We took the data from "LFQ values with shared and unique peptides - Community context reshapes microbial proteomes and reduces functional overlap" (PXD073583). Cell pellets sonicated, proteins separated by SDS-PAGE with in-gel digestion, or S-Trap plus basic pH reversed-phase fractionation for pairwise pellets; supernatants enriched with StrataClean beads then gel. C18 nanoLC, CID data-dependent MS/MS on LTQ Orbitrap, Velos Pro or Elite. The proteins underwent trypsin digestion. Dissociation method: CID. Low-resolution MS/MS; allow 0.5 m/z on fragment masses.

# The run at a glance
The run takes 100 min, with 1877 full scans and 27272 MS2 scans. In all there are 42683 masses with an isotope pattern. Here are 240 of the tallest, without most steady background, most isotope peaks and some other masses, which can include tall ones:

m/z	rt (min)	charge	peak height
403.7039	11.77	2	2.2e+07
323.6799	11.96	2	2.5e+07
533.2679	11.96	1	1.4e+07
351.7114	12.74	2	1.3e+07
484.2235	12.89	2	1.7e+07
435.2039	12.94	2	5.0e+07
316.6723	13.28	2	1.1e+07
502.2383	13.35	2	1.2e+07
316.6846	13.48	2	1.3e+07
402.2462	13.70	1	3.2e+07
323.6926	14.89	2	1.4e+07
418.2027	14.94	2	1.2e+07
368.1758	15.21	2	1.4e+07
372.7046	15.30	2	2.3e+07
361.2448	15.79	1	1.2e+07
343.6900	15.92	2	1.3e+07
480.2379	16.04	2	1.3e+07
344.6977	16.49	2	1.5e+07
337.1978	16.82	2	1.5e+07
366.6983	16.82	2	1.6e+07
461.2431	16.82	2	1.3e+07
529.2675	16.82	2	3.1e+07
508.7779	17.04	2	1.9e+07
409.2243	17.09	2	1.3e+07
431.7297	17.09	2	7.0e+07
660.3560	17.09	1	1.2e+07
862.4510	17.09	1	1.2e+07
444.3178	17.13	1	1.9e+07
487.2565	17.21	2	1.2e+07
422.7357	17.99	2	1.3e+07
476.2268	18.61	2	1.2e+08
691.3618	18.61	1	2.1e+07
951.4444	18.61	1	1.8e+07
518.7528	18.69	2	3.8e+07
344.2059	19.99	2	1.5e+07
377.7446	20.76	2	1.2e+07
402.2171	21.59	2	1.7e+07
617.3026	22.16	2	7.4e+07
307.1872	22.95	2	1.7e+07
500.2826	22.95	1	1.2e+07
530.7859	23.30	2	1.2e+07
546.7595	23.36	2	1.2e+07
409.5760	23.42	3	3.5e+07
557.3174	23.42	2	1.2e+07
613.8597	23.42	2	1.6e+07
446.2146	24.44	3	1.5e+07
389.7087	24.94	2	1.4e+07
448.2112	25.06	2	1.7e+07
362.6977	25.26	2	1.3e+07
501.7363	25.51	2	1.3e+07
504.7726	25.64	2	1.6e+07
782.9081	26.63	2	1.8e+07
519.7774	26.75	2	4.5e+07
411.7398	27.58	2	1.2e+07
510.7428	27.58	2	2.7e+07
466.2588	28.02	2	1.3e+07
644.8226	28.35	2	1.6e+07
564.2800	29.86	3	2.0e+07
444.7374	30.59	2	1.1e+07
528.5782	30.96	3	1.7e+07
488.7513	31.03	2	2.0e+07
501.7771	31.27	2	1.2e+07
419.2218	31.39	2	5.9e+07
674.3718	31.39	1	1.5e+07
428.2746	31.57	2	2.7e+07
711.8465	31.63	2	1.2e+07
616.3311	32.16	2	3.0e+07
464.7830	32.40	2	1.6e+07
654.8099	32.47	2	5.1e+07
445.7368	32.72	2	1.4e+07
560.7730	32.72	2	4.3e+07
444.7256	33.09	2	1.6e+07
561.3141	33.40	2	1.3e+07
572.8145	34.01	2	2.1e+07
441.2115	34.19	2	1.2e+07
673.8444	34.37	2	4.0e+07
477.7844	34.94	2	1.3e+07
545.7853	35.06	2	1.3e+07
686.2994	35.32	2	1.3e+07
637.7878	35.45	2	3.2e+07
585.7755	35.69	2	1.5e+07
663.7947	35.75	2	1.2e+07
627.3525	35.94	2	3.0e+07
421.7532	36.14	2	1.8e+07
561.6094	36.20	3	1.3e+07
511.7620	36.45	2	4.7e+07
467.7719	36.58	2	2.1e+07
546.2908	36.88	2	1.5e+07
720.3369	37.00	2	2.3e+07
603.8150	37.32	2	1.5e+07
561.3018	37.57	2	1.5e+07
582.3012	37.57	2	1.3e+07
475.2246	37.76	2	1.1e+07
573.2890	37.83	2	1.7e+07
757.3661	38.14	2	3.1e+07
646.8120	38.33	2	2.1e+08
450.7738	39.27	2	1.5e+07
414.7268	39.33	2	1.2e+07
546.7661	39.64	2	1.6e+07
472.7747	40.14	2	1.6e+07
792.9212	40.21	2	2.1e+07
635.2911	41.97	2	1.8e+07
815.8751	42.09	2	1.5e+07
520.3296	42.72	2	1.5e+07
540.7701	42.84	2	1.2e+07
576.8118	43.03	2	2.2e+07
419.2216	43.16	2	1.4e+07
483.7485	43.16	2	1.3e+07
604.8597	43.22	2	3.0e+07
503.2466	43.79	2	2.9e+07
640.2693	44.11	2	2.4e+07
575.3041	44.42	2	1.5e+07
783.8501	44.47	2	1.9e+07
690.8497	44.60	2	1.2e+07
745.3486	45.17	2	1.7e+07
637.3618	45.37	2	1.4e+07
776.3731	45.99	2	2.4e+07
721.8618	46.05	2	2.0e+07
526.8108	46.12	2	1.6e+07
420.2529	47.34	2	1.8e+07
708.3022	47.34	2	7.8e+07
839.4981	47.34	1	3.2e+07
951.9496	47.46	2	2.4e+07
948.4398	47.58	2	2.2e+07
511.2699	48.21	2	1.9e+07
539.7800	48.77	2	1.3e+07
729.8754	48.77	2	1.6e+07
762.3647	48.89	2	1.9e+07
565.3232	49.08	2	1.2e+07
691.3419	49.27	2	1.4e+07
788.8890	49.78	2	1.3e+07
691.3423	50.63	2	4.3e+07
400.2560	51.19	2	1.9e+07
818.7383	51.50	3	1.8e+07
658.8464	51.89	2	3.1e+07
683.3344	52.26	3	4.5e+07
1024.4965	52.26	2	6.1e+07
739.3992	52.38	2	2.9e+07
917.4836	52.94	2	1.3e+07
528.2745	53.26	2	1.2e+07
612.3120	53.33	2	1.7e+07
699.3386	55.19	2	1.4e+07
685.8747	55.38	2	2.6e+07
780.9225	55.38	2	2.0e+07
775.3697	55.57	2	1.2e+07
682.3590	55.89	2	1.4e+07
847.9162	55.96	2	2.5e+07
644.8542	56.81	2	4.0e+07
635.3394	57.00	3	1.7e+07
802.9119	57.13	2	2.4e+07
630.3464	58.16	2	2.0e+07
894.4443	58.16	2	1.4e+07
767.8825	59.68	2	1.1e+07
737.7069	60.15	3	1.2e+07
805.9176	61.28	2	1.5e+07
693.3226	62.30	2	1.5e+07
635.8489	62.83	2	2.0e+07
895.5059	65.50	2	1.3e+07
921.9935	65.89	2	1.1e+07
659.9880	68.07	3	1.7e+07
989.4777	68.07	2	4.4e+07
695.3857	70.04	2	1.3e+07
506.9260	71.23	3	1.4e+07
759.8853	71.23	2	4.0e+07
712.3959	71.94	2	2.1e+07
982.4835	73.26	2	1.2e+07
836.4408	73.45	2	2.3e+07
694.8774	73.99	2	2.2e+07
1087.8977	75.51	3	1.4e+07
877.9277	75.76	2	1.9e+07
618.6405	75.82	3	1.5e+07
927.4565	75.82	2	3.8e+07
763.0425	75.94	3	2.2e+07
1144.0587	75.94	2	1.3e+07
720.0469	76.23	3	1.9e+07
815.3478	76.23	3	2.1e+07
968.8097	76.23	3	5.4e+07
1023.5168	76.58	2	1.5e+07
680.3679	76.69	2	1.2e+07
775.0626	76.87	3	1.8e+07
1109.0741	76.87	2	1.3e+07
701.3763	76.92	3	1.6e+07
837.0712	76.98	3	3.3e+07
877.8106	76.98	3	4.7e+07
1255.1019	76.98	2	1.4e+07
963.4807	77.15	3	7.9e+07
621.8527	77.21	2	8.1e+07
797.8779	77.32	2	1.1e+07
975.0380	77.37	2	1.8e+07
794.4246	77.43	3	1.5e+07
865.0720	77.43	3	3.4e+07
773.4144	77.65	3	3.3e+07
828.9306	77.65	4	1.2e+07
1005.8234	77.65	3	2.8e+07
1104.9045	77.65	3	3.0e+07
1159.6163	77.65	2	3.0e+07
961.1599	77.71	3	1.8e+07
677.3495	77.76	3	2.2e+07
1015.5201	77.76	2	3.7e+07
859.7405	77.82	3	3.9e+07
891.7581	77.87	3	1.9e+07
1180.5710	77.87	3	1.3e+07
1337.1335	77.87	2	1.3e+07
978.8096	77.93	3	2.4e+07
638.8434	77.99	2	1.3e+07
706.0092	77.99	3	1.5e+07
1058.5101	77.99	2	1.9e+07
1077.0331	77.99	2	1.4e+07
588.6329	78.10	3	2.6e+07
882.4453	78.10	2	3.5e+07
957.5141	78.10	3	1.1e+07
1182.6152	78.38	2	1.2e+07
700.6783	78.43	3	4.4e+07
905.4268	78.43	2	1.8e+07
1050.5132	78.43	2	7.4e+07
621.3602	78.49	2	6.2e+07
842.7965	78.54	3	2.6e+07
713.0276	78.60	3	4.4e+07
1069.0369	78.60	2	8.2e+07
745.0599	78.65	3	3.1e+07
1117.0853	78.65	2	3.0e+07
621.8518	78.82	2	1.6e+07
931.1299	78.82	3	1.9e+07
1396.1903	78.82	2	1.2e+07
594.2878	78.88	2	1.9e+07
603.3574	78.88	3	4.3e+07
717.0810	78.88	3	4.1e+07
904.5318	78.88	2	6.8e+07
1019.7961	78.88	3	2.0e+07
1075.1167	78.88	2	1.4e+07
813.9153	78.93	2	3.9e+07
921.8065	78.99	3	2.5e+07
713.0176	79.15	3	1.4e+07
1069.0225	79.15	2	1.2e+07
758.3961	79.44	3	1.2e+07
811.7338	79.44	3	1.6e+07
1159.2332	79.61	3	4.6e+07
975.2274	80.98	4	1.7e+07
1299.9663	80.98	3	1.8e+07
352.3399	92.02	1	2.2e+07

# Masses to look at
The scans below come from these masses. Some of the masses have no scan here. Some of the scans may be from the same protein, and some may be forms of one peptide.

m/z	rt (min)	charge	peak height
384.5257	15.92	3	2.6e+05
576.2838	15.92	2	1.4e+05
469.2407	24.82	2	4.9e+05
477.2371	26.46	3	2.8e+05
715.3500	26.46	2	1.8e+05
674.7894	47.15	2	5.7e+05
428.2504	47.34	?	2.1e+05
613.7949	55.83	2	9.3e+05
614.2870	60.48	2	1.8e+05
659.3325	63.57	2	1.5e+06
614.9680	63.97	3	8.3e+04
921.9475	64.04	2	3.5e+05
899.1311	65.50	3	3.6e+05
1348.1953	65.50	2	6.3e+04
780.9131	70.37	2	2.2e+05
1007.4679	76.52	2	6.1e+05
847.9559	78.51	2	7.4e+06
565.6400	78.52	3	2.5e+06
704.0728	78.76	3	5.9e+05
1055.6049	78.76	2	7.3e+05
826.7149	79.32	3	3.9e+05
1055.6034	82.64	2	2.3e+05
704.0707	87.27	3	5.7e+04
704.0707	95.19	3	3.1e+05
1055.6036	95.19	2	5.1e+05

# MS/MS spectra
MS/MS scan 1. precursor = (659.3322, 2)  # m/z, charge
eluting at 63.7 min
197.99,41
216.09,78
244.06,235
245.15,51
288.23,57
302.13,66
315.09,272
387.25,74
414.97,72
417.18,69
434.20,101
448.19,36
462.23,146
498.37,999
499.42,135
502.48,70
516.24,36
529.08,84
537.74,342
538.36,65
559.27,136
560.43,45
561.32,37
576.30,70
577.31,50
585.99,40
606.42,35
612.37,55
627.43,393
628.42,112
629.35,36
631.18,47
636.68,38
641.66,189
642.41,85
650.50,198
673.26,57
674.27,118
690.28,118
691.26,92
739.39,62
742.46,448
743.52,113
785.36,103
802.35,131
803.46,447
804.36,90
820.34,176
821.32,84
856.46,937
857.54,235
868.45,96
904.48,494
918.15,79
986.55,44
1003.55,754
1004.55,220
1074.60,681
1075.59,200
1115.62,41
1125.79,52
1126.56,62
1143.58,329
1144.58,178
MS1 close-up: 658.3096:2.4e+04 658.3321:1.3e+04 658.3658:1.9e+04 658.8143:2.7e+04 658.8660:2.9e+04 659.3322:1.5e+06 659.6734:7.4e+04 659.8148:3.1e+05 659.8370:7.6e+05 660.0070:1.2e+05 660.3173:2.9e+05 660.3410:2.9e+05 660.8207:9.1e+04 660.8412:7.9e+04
Peptide: GWAFNDEPLIR (prob. 0.99)
Protein: TldD protein (SAMN02745229_01034, A0A1M5WJA1, Butyrivibrio fibrisolvens)
Peak assignments:
ion	m/z
a2	216.09
b2	244.06
y2	288.23
b3	315.09
a4	434.20
b4	462.23
y4	498.37
y4 M+1	499.42
y8^2	502.48
y9^2	537.74
b5-NH3	559.27
b5-NH3 M+1	560.43
b5	576.30
y5	627.43
y5 M+1	628.42
precursor-H2O^2	650.50
b6-H2O	673.26
b6-NH3	674.27
y6	742.46
y6 M+1	743.52
b7-H2O	802.35
b7	820.34
b7 M+1	821.32
y7	856.46
y7 M+1	857.54
y8-NH3	986.55
y8	1003.55
y8 M+1	1004.55
y9	1074.60
y9 M+1	1075.59
a10	1115.62
b10-NH3	1126.56
b10	1143.58
b10 M+1	1144.58

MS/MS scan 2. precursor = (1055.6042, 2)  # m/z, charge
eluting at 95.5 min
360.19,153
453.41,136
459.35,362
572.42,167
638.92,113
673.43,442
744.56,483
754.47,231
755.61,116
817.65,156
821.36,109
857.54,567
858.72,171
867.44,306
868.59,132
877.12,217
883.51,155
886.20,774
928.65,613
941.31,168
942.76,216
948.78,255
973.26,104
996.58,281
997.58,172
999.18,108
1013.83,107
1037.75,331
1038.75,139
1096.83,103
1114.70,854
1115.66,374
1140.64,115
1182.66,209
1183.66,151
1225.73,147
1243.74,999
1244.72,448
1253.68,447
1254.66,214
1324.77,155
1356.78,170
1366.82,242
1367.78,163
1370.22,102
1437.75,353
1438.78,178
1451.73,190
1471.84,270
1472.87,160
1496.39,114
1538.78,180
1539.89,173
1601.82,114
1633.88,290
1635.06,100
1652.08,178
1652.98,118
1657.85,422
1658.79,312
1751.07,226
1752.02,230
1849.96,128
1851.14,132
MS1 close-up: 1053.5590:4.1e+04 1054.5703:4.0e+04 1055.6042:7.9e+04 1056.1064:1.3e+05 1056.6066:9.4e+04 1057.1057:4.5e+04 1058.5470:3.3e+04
Peptide: LLIIAEDVEGEALATLVVNK (prob. 0.98)
Protein: Chaperonin GroEL (groEL, G0VPW5, Megasphaera elsdenii)
Peak assignments:
ion	m/z
y3	360.19
b4	453.41
y4	459.35
y5	572.42
y6	673.43
y7	744.56
y8	857.54
y8 M+1	858.72
b8	867.44
b8 M+1	868.59
y17-H2O^2	877.12
y17^2	886.20
y9	928.65
y18^2	942.76
b9	996.58
b9 M+1	997.58
y19^2	999.18
y11	1114.70
y11 M+1	1115.66
b11	1182.66
b11 M+1	1183.66
y12-H2O or a12	1225.73
y12	1243.74
y12 M+1	1244.72
b12	1253.68
b12 M+1	1254.66
y13-H2O	1324.77
b13	1366.82
b13 M+1	1367.78
b14	1437.75
b14 M+1	1438.78
b15	1538.78
b15 M+1	1539.89
b16-H2O	1633.88
b16-H2O M+1	1635.06
b16	1652.08
b16 M+1	1652.98
y16	1657.85
y16 M+1	1658.79
b17	1751.07
b17 M+1	1752.02
b18	1849.96
b18 M+1	1851.14

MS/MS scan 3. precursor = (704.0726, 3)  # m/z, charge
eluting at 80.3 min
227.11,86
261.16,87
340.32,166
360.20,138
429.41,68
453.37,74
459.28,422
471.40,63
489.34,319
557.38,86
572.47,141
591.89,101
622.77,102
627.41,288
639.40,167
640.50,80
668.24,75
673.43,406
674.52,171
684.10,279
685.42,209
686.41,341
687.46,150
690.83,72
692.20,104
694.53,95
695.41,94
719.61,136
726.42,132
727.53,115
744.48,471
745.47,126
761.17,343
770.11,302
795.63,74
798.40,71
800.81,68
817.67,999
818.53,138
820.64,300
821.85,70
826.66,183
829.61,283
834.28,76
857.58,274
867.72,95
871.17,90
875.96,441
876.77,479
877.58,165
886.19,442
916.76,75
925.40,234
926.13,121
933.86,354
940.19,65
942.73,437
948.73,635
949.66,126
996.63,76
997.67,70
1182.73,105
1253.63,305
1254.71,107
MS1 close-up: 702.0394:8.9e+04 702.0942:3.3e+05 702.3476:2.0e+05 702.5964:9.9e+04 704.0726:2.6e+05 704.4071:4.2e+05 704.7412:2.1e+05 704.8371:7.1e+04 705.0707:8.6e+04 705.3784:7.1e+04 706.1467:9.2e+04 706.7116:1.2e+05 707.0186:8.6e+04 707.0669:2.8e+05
Same neutral mass as scan 2, in a different charge state, but 15 min earlier. Recurring here: scan 2's y3, y4, y5, y6, y7, y8, y17^2 and y18^2.
Peptide: LLIIAEDVEGEALATLVVNK (prob. 0.99)
Protein: Chaperonin GroEL (groEL, G0VPW5, Megasphaera elsdenii)
Peak assignments:
ion	m/z
b2	227.11
y2	261.16
b3	340.32
y3	360.20
y8^2	429.41
b4	453.37
y4	459.28
y5	572.47
b11^2	591.89
y12^2	622.77
b12^2	627.41
y6	673.43
y6 M+1	674.52
b13^2	684.10
b14^2	719.61
y7-H2O	726.42
y7	744.48
y7 M+1	745.47
b15-H2O^2	761.17
b15^2	770.11
b16-H2O^2	817.67
y16-H2O^2	820.64
b16^2	826.66
y16^2	829.61
y8	857.58
b17^2	875.96
y17^2	886.19
b18-H2O^2	916.76
b18^2	925.40
y18^2	942.73
b9	996.63
b11	1182.73
b12	1253.63
b12 M+1	1254.71

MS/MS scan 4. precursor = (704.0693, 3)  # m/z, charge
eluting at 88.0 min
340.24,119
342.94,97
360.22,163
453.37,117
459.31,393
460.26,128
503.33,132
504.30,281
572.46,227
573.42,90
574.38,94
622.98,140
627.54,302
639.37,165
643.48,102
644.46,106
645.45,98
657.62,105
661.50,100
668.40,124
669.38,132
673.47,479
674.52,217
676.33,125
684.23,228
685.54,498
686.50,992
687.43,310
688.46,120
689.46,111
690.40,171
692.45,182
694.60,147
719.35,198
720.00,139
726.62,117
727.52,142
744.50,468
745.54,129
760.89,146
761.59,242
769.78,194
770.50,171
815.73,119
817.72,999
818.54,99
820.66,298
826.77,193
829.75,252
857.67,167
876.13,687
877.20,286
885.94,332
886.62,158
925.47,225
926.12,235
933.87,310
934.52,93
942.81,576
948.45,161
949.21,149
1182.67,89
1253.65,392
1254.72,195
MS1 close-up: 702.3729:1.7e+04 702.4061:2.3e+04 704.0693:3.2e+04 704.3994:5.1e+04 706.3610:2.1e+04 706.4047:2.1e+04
The same neutral mass as scan 2, at another charge, but 8 min earlier. Recurring here: that scan's y3, y4, y5, y6, y7, y8, y17^2 and y18^2.
Peptide: LLIIAEDVEGEALATLVVNK (prob. 0.99)
Protein: Chaperonin GroEL (groEL, G0VPW5, Megasphaera elsdenii)
Peak assignments:
ion	m/z
b3	340.24
y3	360.22
b4	453.37
y4	459.31
y4 M+1	460.26
y5	572.46
y5 M+1	573.42
b12^2	627.54
y6	673.47
y6 M+1	674.52
b13^2	684.23
b14^2	719.35
y7	744.50
y7 M+1	745.54
b16-H2O^2	817.72
b16^2	826.77
y16^2	829.75
y8	857.67
b17^2	876.13
y17^2	885.94
b18^2	925.47
y18^2	942.81
b11	1182.67
b12	1253.65
b12 M+1	1254.72

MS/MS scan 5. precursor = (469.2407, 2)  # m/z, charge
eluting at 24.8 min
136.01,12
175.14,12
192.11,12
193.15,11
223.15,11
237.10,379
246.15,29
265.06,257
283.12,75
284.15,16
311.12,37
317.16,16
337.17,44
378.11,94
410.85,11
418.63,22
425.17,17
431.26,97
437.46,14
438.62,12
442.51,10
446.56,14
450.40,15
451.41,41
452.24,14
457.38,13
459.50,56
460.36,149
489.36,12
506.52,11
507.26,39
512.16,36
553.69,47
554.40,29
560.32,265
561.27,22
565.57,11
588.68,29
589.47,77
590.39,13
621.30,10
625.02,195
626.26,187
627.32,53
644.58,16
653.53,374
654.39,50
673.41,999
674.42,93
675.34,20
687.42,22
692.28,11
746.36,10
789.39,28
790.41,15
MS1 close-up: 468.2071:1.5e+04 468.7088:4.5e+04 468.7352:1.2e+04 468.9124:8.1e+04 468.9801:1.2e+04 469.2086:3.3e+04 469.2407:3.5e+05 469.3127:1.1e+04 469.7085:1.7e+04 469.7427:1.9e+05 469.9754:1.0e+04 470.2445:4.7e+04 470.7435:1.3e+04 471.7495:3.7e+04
Peptide: TYLENAAR (prob. 0.99)
Protein: Maltose-binding protein MalE (SAMN02745229_02452, A0A1M5ZMQ9, Butyrivibrio fibrisolvens)
Peak assignments:
ion	m/z
a2	237.10
y2	246.15
b2	265.06
y6^2	337.17
b3	378.11
y7^2	418.63
y4	431.26
precursor-H2O^2	460.36
b4	507.26
y5	560.32
y5 M+1	561.27
y6	673.41
y6 M+1	674.42

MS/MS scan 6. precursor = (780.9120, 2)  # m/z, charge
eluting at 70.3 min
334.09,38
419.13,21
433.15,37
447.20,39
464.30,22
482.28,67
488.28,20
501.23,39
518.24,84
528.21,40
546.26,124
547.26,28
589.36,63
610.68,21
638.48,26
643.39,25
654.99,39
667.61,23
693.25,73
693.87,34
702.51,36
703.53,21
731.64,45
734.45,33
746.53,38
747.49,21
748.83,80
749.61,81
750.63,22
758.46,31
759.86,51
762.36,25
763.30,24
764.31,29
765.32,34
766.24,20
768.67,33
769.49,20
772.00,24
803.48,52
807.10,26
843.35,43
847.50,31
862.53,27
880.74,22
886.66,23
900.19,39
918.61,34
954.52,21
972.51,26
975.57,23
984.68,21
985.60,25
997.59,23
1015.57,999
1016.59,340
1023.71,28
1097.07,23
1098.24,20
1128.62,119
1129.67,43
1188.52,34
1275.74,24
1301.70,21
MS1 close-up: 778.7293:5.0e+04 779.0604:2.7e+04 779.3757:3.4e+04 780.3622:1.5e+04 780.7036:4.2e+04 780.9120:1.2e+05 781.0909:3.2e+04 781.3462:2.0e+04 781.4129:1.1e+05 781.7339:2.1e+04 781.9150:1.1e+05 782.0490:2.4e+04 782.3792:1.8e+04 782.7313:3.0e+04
Peptide: VGEM[+15.9949]LPDTITDIIK (prob. 0.99)
Protein: Maltose-binding protein MalE (SAMN02745229_02452, A0A1M5ZMQ9, Butyrivibrio fibrisolvens)
Peak assignments:
ion	m/z
b4	433.15
y4	488.28
a5	518.24
b5-H2O	528.21
b5	546.26
b5 M+1	547.26
y5	589.36
b6	643.39
y6	702.51
y6 M+1	703.53
b7	758.46
y7	803.48
b9-H2O	954.52
b9	972.51
y9-H2O	997.59
y9	1015.57
y9 M+1	1016.59
y10	1128.62
y10 M+1	1129.67
b11	1188.52
y11	1275.74
b12	1301.70

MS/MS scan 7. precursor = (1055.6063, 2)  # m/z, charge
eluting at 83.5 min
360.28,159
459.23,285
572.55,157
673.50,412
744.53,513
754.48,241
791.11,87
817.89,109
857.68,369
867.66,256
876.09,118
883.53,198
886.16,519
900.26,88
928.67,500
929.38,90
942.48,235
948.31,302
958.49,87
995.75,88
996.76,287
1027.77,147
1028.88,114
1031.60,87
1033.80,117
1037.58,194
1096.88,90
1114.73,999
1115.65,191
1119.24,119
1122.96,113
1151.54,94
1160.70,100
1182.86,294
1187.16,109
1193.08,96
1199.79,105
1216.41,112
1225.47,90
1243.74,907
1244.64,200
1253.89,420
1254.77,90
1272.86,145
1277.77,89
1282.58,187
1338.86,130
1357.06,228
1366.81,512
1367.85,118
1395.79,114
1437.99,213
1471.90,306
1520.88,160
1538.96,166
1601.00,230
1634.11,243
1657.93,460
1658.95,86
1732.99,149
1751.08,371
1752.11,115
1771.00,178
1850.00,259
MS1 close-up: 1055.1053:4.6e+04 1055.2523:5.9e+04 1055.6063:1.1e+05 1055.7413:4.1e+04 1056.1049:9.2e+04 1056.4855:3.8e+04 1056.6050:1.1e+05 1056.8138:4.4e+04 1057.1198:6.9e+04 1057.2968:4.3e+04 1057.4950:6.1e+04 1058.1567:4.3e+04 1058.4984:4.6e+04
Same neutral mass as scan 3, at another charge, but 3 min later. Recurring here: scan 3's b12, y3, y4, y5, y6, y7, y8 and y17^2.
Peptide: LLIIAEDVEGEALATLVVNK (prob. 0.99)
Protein: Chaperonin GroEL (groEL, G0VPW5, Megasphaera elsdenii)
Peak assignments:
ion	m/z
y3	360.28
y4	459.23
y5	572.55
y6	673.50
y7	744.53
y8	857.68
b8	867.66
y17^2	886.16
y9	928.67
b9	996.76
y11	1114.73
y11 M+1	1115.65
b11	1182.86
y12	1243.74
y12 M+1	1244.64
b12	1253.89
b12 M+1	1254.77
a13	1338.86
b13	1366.81
b13 M+1	1367.85
b14	1437.99
b15-H2O	1520.88
b15	1538.96
y16	1657.93
y16 M+1	1658.95
b17-H2O	1732.99
b17	1751.08
b17 M+1	1752.11
y17	1771.00
b18	1850.00

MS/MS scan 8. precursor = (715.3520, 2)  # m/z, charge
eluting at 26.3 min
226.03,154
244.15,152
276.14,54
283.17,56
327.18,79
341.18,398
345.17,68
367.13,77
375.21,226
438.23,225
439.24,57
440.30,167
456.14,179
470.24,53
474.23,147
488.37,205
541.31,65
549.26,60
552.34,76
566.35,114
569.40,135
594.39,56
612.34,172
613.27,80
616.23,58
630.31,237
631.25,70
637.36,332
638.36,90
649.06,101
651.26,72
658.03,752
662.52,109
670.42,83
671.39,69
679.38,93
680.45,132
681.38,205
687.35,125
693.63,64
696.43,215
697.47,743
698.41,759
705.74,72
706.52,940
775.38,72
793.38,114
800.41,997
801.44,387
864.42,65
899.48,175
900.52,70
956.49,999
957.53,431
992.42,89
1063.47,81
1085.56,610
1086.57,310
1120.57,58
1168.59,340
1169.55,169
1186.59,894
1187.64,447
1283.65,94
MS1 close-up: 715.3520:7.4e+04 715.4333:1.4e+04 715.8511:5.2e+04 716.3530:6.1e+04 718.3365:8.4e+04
Peptide: DKTEGVYAQAGYK (prob. 0.99)
Protein: TldD protein (SAMN02745229_01034, A0A1M5WJA1, Butyrivibrio fibrisolvens)
Peak assignments:
ion	m/z
b2-H2O	226.03
b2	244.15
b3-H2O	327.18
b3	345.17
y3	367.13
y4	438.23
y4 M+1	439.24
b4-H2O	456.14
b4	474.23
y5-NH3	549.26
y5	566.35
b6-H2O	612.34
b6	630.31
b6 M+1	631.25
y6	637.36
y6 M+1	638.36
y12-H2O^2	649.06
y12^2	658.03
precursor-H2O^2	706.52
b7-H2O	775.38
b7	793.38
y7	800.41
y7 M+1	801.44
b8	864.42
y8	899.48
y8 M+1	900.52
y9	956.49
y9 M+1	957.53
b9	992.42
b10	1063.47
y10	1085.56
y10 M+1	1086.57
b11	1120.57
y11	1186.59
y11 M+1	1187.64
b12	1283.65

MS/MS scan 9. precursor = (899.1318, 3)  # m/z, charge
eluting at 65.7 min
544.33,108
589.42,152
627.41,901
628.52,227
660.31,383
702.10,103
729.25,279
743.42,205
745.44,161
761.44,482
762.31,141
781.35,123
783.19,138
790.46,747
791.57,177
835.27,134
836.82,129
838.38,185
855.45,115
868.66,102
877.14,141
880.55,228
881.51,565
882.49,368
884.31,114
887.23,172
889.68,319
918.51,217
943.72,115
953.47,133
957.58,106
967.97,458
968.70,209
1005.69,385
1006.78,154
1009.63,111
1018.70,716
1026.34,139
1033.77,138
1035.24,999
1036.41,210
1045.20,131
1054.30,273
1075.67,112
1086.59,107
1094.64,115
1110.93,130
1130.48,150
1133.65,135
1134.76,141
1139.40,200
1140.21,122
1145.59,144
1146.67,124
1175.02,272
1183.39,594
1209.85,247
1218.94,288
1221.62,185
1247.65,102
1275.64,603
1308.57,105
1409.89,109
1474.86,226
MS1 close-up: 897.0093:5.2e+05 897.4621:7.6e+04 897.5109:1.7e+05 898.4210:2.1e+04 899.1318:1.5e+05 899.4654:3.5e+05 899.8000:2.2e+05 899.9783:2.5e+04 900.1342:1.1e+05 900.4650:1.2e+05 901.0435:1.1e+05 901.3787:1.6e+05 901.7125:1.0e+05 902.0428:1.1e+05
Peptide: AYLAGLATPVESSTLSESQYPQAALK (prob. 0.99)
Protein: Maltose-binding protein MalE (SAMN02745229_02452, A0A1M5ZMQ9, Butyrivibrio fibrisolvens)
Peak assignments:
ion	m/z
b6	589.42
y6	627.41
y6 M+1	628.52
b7	660.31
b8-H2O	743.42
b8	761.44
b8 M+1	762.31
b16^2	781.35
y7	790.46
y7 M+1	791.57
b18-H2O^2	880.55
b18^2	889.68
y8	918.51
b19^2	953.47
b10	957.58
y18^2	967.97
y9	1005.69
y9 M+1	1006.78
y19^2	1018.70
b20^2	1035.24
y20^2	1054.30
b11	1086.59
y21^2	1110.93
y22^2	1139.40
b23^2	1183.39
b24-H2O^2	1209.85
b24^2	1218.94
y11	1221.62
b25^2	1275.64
b15	1474.86

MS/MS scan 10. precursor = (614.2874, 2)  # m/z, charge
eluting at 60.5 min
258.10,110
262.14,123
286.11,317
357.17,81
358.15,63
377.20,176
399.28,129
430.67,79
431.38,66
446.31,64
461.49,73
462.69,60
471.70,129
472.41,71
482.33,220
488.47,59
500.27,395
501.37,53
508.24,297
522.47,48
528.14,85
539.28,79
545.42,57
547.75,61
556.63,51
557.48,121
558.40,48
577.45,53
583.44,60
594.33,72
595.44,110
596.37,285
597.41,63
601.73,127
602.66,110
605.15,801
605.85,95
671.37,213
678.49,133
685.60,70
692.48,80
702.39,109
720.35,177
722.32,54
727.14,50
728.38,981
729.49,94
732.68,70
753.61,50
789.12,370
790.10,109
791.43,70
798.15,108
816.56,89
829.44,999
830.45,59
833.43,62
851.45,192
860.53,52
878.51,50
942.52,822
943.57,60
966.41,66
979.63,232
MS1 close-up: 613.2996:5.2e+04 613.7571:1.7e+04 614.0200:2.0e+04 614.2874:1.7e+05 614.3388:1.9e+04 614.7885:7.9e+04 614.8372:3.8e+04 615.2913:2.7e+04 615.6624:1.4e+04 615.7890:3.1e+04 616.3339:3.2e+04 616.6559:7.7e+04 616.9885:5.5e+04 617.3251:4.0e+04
Peptide: DGILTGYMN[+0.9840]SR (prob. 0.99)
Protein: TldD protein (SAMN02745229_01034, A0A1M5WJA1, Butyrivibrio fibrisolvens)
Peak assignments:
ion	m/z
a3	258.10
y2	262.14
b3	286.11
y3	377.20
b4	399.28
y8^2	471.70
b5-H2O	482.33
b5	500.27
b5 M+1	501.37
y4	508.24
b6-H2O	539.28
precursor-H2O^2	605.15
y5	671.37
b7-H2O	702.39
b7	720.35
y6	728.38
y6 M+1	729.49
y7	829.44
y7 M+1	830.45
b8-H2O	833.43
b8	851.45
y8	942.52
y8 M+1	943.57
b9	966.41

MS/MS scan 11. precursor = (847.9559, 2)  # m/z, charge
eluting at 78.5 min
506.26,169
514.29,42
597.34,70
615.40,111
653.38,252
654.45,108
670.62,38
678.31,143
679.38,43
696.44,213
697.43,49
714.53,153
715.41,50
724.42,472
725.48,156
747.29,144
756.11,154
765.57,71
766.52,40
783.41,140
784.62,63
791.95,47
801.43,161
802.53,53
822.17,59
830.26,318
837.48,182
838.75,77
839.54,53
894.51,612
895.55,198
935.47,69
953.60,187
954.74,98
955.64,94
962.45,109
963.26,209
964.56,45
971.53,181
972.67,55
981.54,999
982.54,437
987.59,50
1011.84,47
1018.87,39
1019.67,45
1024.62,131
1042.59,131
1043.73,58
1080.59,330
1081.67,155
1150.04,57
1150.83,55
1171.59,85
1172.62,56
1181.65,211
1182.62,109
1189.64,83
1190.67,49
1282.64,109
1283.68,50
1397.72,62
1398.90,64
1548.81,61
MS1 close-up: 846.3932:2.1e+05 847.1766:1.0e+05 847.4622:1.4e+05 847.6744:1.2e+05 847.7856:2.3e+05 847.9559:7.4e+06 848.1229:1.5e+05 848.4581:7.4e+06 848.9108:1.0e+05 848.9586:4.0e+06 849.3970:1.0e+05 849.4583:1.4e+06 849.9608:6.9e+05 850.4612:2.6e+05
Peptide: ALLDTTVSGIAFDMLK (prob. 0.99)
Protein: TldD protein (SAMN02745229_01034, A0A1M5WJA1, Butyrivibrio fibrisolvens)
Peak assignments:
ion	m/z
y4	506.26
b5	514.29
b6-H2O	597.34
b6	615.40
y5	653.38
y5 M+1	654.45
b7-H2O	696.44
b7	714.53
b7 M+1	715.41
y6	724.42
y6 M+1	725.48
y14^2	756.11
b8-H2O	783.41
b8	801.43
b8 M+1	802.53
y7	837.48
y8	894.51
y8 M+1	895.55
b10-H2O	953.60
b10-H2O M+1	954.74
y9-NH3	964.56
b10	971.53
b10 M+1	972.67
y9	981.54
y9 M+1	982.54
b11-H2O	1024.62
b11	1042.59
b11 M+1	1043.73
y10	1080.59
y10 M+1	1081.67
b12-H2O	1171.59
b12-H2O M+1	1172.62
y11	1181.65
y11 M+1	1182.62
b12	1189.64
b12 M+1	1190.67
y12	1282.64
y12 M+1	1283.68
y13	1397.72
y13 M+1	1398.90
b15	1548.81

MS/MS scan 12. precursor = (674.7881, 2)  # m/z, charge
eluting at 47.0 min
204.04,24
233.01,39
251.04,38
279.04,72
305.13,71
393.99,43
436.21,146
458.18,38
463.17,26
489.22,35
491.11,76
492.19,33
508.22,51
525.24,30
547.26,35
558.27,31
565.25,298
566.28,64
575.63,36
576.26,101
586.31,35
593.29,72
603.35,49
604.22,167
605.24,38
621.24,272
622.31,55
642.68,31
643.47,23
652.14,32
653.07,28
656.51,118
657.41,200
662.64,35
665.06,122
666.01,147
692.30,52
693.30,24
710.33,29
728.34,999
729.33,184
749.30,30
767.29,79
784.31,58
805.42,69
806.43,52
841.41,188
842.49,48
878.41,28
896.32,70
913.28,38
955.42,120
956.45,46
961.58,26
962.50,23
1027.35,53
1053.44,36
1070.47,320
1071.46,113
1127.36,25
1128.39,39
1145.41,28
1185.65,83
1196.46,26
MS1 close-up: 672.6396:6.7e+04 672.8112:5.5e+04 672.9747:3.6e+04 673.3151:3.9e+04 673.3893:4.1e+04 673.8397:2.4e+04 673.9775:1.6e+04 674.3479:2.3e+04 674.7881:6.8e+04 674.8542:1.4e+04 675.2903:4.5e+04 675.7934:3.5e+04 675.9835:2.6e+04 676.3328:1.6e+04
Peptide: YDDNLYEMTGK (prob. 0.99)
Protein: Maltose-binding protein MalE (SAMN02745229_02452, A0A1M5ZMQ9, Butyrivibrio fibrisolvens)
Peak assignments:
ion	m/z
y2	204.04
a2	251.04
b2	279.04
y3	305.13
b3	393.99
y4	436.21
b4-NH3	491.11
b4-NH3 M+1	492.19
b4	508.22
y5-H2O	547.26
y5	565.25
y5 M+1	566.28
b5-NH3	604.22
b5-NH3 M+1	605.24
b5	621.24
b5 M+1	622.31
precursor-H2O^2	666.01
y6-H2O	710.33
y6	728.34
y6 M+1	729.33
b6-NH3	767.29
b6	784.31
y7	841.41
y7 M+1	842.49
b7-NH3	896.32
b7	913.28
y8	955.42
y8 M+1	956.45
b8-NH3	1027.35
y9-NH3	1053.44
y9	1070.47
y9 M+1	1071.46
b9-H2O	1127.36
b9-NH3	1128.39
b9	1145.41
y10	1185.65

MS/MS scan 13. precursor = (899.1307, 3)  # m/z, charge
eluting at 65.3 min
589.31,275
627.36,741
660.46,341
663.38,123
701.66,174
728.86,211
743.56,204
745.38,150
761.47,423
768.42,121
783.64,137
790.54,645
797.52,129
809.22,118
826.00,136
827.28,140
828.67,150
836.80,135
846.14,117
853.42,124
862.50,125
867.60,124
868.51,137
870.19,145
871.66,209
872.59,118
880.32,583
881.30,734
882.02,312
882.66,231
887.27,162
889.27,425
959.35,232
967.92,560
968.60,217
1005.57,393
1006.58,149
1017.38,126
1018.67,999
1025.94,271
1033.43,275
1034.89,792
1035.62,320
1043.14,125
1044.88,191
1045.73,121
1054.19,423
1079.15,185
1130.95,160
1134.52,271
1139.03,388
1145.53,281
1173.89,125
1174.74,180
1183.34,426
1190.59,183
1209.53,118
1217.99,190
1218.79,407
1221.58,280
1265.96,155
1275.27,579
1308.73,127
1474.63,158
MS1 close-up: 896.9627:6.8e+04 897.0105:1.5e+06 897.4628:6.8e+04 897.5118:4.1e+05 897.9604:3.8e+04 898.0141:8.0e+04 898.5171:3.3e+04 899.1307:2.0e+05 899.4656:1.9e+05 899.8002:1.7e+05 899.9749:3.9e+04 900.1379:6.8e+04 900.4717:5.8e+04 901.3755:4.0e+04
Same precursor as scan 9 and at about the same time. The peaks in common include that scan's y6, y7, y9, y11, y18^2, y19^2, y20^2 and y22^2.
Peptide: AYLAGLATPVESSTLSESQYPQAALK (prob. 0.90)
Protein: Maltose-binding protein MalE (SAMN02745229_02452, A0A1M5ZMQ9, Butyrivibrio fibrisolvens)
Peak assignments:
ion	m/z
b6	589.31
y6	627.36
b7	660.46
b15-H2O^2	728.86
b8	761.47
y7	790.54
b17^2	846.14
y16^2	870.19
b18^2	889.27
y18^2	967.92
y9	1005.57
y9 M+1	1006.58
y19^2	1018.67
b20^2	1034.89
y20^2	1054.19
y10	1134.52
y22^2	1139.03
y23^2	1174.74
b23^2	1183.34
b24^2	1218.79
y11	1221.58
b25^2	1275.27

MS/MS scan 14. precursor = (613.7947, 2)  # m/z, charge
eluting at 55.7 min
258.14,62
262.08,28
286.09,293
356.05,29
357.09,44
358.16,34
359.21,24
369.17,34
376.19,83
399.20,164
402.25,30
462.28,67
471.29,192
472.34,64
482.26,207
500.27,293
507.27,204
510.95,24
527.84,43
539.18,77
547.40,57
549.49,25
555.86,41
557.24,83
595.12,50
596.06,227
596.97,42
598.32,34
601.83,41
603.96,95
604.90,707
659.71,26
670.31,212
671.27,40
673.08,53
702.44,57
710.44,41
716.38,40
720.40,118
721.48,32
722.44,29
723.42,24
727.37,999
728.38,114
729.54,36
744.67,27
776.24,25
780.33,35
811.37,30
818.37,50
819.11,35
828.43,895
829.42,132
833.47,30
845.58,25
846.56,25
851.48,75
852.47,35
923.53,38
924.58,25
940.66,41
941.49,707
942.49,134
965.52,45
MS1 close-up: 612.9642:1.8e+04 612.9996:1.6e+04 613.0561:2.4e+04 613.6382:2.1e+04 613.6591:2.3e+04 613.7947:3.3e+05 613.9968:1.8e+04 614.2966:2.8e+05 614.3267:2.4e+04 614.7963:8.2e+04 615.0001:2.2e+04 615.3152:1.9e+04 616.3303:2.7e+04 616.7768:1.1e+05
Compared with scan 10, this peptide measures about 0.99 Da lighter. The peaks in common include that scan's b3, b4, b5, b7, b8, y2 and y8^2.
Peptide: DGILTGYMNSR (prob. 0.99)
Protein: TldD protein (SAMN02745229_01034, A0A1M5WJA1, Butyrivibrio fibrisolvens)
Peak assignments:
ion	m/z
a3	258.14
y2	262.08
b3	286.09
y3	376.19
b4	399.20
y8^2	471.29
b5-H2O	482.26
b5	500.27
y4	507.27
y9^2	527.84
b6	557.24
precursor-H2O^2	604.90
y5	670.31
y5 M+1	671.27
b7-H2O	702.44
b7	720.40
b7 M+1	721.48
y6	727.37
y6 M+1	728.38
y7-NH3	811.37
y7	828.43
y7 M+1	829.42
b8-H2O	833.47
b8	851.48
b8 M+1	852.47
y8-H2O	923.53
y8-H2O M+1	924.58
y8	941.49
y8 M+1	942.49
b9	965.52

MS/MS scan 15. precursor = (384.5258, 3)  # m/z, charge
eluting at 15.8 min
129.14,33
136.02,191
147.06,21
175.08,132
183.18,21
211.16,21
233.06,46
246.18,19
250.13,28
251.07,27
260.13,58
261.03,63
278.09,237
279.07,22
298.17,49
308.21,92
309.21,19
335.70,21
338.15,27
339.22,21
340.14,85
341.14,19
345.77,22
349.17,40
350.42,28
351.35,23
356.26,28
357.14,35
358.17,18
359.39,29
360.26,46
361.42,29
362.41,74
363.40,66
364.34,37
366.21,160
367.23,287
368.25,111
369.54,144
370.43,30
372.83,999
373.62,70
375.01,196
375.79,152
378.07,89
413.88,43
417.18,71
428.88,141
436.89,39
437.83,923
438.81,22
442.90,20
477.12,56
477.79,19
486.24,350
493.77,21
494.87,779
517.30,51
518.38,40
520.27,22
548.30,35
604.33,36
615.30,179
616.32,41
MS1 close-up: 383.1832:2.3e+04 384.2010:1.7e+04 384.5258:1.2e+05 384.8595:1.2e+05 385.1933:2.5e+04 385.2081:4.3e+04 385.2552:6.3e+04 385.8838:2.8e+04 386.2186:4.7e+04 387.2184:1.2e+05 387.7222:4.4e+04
Peptide: YNMKPTGNAR (prob. 0.99)
Protein: TldD protein (SAMN02745229_01034, A0A1M5WJA1, Butyrivibrio fibrisolvens)
Peak assignments:
ion	m/z
Imm-Y	136.02
y1	175.08
a2	250.13
b2	278.09
y6^2	308.21
y3	360.26
y4	417.18
y8-H2O^2	428.88
y8^2	437.83
y9^2	494.87
y6	615.30

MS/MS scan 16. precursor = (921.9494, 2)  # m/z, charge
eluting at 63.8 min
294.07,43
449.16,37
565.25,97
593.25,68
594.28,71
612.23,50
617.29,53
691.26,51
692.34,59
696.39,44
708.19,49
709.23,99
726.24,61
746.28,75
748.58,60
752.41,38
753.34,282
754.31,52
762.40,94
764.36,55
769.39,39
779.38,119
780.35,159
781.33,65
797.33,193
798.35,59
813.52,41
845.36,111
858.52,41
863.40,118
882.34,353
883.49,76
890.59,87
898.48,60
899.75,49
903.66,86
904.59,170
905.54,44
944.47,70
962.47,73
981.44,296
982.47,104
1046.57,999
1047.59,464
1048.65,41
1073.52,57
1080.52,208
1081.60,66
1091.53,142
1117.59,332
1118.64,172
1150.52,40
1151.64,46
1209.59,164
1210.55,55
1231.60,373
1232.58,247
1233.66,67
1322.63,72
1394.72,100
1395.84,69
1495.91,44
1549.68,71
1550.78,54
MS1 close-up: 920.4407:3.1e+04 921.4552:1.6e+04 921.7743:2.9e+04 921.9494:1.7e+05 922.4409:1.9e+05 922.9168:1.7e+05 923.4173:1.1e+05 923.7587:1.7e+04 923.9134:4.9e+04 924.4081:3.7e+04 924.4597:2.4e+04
Peptide: FAETYNAPQEVEAVFK (prob. 0.99)
Protein: Maltose-binding protein MalE (SAMN02745229_02452, A0A1M5ZMQ9, Butyrivibrio fibrisolvens)
Peak assignments:
ion	m/z
y2	294.07
b4	449.16
y5	593.25
b5-H2O	594.28
b5	612.23
y6	692.34
b6-H2O	708.19
b6-NH3	709.23
b6	726.24
y13^2	748.58
a7	769.39
b7-H2O	779.38
b7-NH3	780.35
b7-NH3 M+1	781.33
b7	797.33
b7 M+1	798.35
y9	1046.57
y9 M+1	1047.59
y10	1117.59
y10 M+1	1118.64
b10	1151.64
y11	1231.60
y12	1394.72
y12 M+1	1395.84
b14	1549.68
b14 M+1	1550.78

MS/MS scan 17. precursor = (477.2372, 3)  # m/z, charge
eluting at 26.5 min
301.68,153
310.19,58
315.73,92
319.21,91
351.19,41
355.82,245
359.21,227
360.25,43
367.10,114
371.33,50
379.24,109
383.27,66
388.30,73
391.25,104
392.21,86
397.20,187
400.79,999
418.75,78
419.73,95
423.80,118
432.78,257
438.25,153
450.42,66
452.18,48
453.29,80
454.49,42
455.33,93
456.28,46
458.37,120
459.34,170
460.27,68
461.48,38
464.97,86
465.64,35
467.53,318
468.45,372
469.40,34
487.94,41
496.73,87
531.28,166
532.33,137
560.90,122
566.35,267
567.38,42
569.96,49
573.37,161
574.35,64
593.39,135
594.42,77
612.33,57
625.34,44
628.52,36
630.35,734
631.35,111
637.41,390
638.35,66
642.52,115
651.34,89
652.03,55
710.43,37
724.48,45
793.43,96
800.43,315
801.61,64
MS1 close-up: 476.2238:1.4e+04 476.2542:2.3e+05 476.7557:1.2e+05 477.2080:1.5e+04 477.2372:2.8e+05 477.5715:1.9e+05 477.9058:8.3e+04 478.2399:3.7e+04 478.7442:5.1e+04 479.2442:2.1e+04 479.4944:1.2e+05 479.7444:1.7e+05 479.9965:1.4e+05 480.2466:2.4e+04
Same neutral mass as scan 8, at another charge and at about the same time. Recurring here: that scan's b6, b7, y3, y4, y5, y6 and y7.
Peptide: DKTEGVYAQAGYK (prob. 0.99)
Protein: TldD protein (SAMN02745229_01034, A0A1M5WJA1, Butyrivibrio fibrisolvens)
Peak assignments:
ion	m/z
y2	310.19
b6^2	315.73
y6^2	319.21
y3	367.10
b7^2	397.20
y7^2	400.79
b8-H2O^2	423.80
b8^2	432.78
y4	438.25
y8^2	450.42
b9^2	496.73
b5	531.28
b11^2	560.90
y5	566.35
y5 M+1	567.38
b6-H2O	612.33
b6	630.35
b6 M+1	631.35
y6	637.41
y6 M+1	638.35
b12^2	642.52
b7	793.43
y7	800.43
y7 M+1	801.61

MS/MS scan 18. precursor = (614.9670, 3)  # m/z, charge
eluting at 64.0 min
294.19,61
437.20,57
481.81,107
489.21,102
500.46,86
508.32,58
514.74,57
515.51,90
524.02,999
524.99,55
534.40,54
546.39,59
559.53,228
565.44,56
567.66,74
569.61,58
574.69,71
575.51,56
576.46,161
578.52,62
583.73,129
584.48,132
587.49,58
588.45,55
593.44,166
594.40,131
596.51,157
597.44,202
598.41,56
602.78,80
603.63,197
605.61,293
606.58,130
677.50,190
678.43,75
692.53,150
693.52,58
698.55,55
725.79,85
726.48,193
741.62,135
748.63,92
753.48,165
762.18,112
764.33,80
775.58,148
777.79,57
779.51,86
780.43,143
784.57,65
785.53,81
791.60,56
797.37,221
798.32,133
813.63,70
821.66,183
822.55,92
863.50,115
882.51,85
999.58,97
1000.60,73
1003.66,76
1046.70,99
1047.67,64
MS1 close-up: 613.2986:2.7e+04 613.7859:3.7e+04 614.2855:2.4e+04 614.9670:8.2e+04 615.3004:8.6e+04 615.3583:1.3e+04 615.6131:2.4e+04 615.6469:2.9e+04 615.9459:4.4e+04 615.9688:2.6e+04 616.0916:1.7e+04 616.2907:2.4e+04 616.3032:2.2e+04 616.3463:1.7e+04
The same neutral mass as scan 16, at another charge and at about the same time. The peaks in common include scan 16's b6, b7, y2, y5, y6, y9 and y13^2.
Peptide: FAETYNAPQEVEAVFK (prob. 0.90)
Protein: Maltose-binding protein MalE (SAMN02745229_02452, A0A1M5ZMQ9, Butyrivibrio fibrisolvens)
Peak assignments:
ion	m/z
y2	294.19
y9^2	524.02
y10^2	559.53
b10^2 or y5-NH3	576.46
y5	593.44
y6	692.53
y6 M+1	693.52
b13^2	725.79
b6	726.48
y13^2	748.63
b14^2	775.58
b7-H2O	779.51
b7-NH3	780.43
b7	797.37
b7 M+1	798.32
y7	821.66
y7 M+1	822.55
y9	1046.70
y9 M+1	1047.67

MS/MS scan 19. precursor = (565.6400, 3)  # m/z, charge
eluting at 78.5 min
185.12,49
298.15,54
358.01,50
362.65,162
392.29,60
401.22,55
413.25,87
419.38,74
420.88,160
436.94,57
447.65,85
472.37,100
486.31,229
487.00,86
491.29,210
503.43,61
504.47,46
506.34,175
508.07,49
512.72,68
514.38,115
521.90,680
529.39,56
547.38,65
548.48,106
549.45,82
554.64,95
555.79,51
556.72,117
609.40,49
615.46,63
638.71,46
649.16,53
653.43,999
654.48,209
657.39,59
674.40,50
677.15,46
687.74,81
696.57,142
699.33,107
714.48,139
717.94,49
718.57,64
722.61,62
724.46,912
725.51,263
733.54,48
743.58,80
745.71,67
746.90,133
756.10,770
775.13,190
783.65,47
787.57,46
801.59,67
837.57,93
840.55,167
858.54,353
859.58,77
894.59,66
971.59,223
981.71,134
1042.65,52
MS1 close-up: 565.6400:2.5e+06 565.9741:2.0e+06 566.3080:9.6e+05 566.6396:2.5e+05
Same neutral mass as scan 11, in a different charge state and at about the same time. The peaks in common include scan 11's b11, y4, y5, y6, y7, y8, y9 and y14^2.
Peptide: ALLDTTVSGIAFDMLK (prob. 0.99)
Protein: TldD protein (SAMN02745229_01034, A0A1M5WJA1, Butyrivibrio fibrisolvens)
Peak assignments:
ion	m/z
b2	185.12
b3	298.15
b8-H2O^2	392.29
b8^2	401.22
b4	413.25
y7^2	419.38
b9-H2O^2	420.88
y8^2	447.65
b10^2	486.31
y9^2	491.29
y4	506.34
b5	514.38
b11^2	521.90
b6	615.46
y5	653.43
y5 M+1	654.48
y13^2	699.33
b7	714.48
b14^2	718.57
y6	724.46
y6 M+1	725.51
y14^2	756.10
b15^2	775.13
b8	801.59
y7	837.57
b9-H2O	840.55
b9	858.54
b9 M+1	859.58
y8	894.59
b10	971.59
y9	981.71
b11	1042.65

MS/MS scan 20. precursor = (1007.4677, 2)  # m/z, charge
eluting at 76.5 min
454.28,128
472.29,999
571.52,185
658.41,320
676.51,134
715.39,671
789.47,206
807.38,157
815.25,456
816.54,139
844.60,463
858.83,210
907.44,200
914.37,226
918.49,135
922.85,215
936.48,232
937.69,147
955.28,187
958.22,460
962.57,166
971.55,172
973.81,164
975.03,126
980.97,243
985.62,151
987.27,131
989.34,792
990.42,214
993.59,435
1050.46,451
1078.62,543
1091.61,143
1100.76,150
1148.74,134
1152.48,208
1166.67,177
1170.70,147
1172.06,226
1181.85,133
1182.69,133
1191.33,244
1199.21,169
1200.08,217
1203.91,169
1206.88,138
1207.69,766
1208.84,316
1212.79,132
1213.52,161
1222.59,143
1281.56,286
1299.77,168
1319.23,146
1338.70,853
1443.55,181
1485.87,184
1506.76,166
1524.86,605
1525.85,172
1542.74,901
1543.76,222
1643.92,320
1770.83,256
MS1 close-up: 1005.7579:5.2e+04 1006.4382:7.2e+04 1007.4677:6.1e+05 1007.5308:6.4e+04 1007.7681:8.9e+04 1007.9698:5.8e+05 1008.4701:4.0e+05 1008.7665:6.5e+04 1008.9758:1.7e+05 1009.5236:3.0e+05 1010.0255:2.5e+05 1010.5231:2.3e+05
Peptide: EAGLTGFMEAYEGSVPMPK (prob. 0.99)
Protein: Maltose-binding protein MalE (SAMN02745229_02452, A0A1M5ZMQ9, Butyrivibrio fibrisolvens)
Peak assignments:
ion	m/z
b5-H2O or y4-H2O	454.28
y4 or b5	472.29
y5	571.52
y6	658.41
b7	676.51
y7	715.39
b8-H2O	789.47
b8	807.38
y8	844.60
y17^2	907.44
b9-H2O	918.49
b9	936.48
y10	1078.62
b11-H2O	1152.48
b11	1170.70
y11	1207.69
y11 M+1	1208.84
b12-H2O	1281.56
y12	1338.70
b14	1443.55
y13	1485.87
y14	1542.74
y14 M+1	1543.76
y15	1643.92
b17	1770.83

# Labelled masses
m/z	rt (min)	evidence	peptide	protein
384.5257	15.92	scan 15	YNMKPTGNAR	TldD protein (A0A1M5WJA1)
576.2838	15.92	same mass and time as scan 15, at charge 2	YNMKPTGNAR	TldD protein (A0A1M5WJA1)
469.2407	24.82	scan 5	TYLENAAR	Maltose-binding protein MalE (A0A1M5ZMQ9)
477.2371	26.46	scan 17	DKTEGVYAQAGYK	TldD protein (A0A1M5WJA1)
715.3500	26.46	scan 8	DKTEGVYAQAGYK	TldD protein (A0A1M5WJA1)
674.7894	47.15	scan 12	YDDNLYEMTGK	Maltose-binding protein MalE (A0A1M5ZMQ9)
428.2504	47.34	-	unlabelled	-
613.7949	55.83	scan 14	DGILTGYMNSR	TldD protein (A0A1M5WJA1)
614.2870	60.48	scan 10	DGILTGYMN[+0.9840]SR	TldD protein (A0A1M5WJA1)
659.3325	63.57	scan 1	GWAFNDEPLIR	TldD protein (A0A1M5WJA1)
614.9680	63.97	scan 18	FAETYNAPQEVEAVFK	Maltose-binding protein MalE (A0A1M5ZMQ9)
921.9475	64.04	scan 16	FAETYNAPQEVEAVFK	Maltose-binding protein MalE (A0A1M5ZMQ9)
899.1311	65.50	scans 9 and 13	AYLAGLATPVESSTLSESQYPQAALK	Maltose-binding protein MalE (A0A1M5ZMQ9)
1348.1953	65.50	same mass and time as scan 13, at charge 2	AYLAGLATPVESSTLSESQYPQAALK	Maltose-binding protein MalE (A0A1M5ZMQ9)
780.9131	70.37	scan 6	VGEM[+15.9949]LPDTITDIIK	Maltose-binding protein MalE (A0A1M5ZMQ9)
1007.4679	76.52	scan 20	EAGLTGFMEAYEGSVPMPK	Maltose-binding protein MalE (A0A1M5ZMQ9)
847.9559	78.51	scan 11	ALLDTTVSGIAFDMLK	TldD protein (A0A1M5WJA1)
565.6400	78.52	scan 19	ALLDTTVSGIAFDMLK	TldD protein (A0A1M5WJA1)
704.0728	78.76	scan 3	LLIIAEDVEGEALATLVVNK	groEL
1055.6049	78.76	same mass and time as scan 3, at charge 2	LLIIAEDVEGEALATLVVNK	groEL
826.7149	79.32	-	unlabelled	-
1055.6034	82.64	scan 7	LLIIAEDVEGEALATLVVNK	groEL
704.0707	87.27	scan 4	LLIIAEDVEGEALATLVVNK	groEL
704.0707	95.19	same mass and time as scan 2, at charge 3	LLIIAEDVEGEALATLVVNK	groEL
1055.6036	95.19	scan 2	LLIIAEDVEGEALATLVVNK	groEL

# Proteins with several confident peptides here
- Scans 1, 8, 10, 11, 14, 15, 17 and 19: 5 peptides of TldD protein (SAMN02745229_01034, A0A1M5WJA1, Butyrivibrio fibrisolvens). These scans cover residues 220-232, 312-322, 328-348 and 406-421 of its 462 residues.
- Scans 5, 6, 9, 12, 13, 16, 18 and 20: 6 peptides of Maltose-binding protein MalE (SAMN02745229_02452, A0A1M5ZMQ9, Butyrivibrio fibrisolvens). These scans cover residues 113-138, 163-170, 214-243, 387-397 and 408-426 of its 498 residues.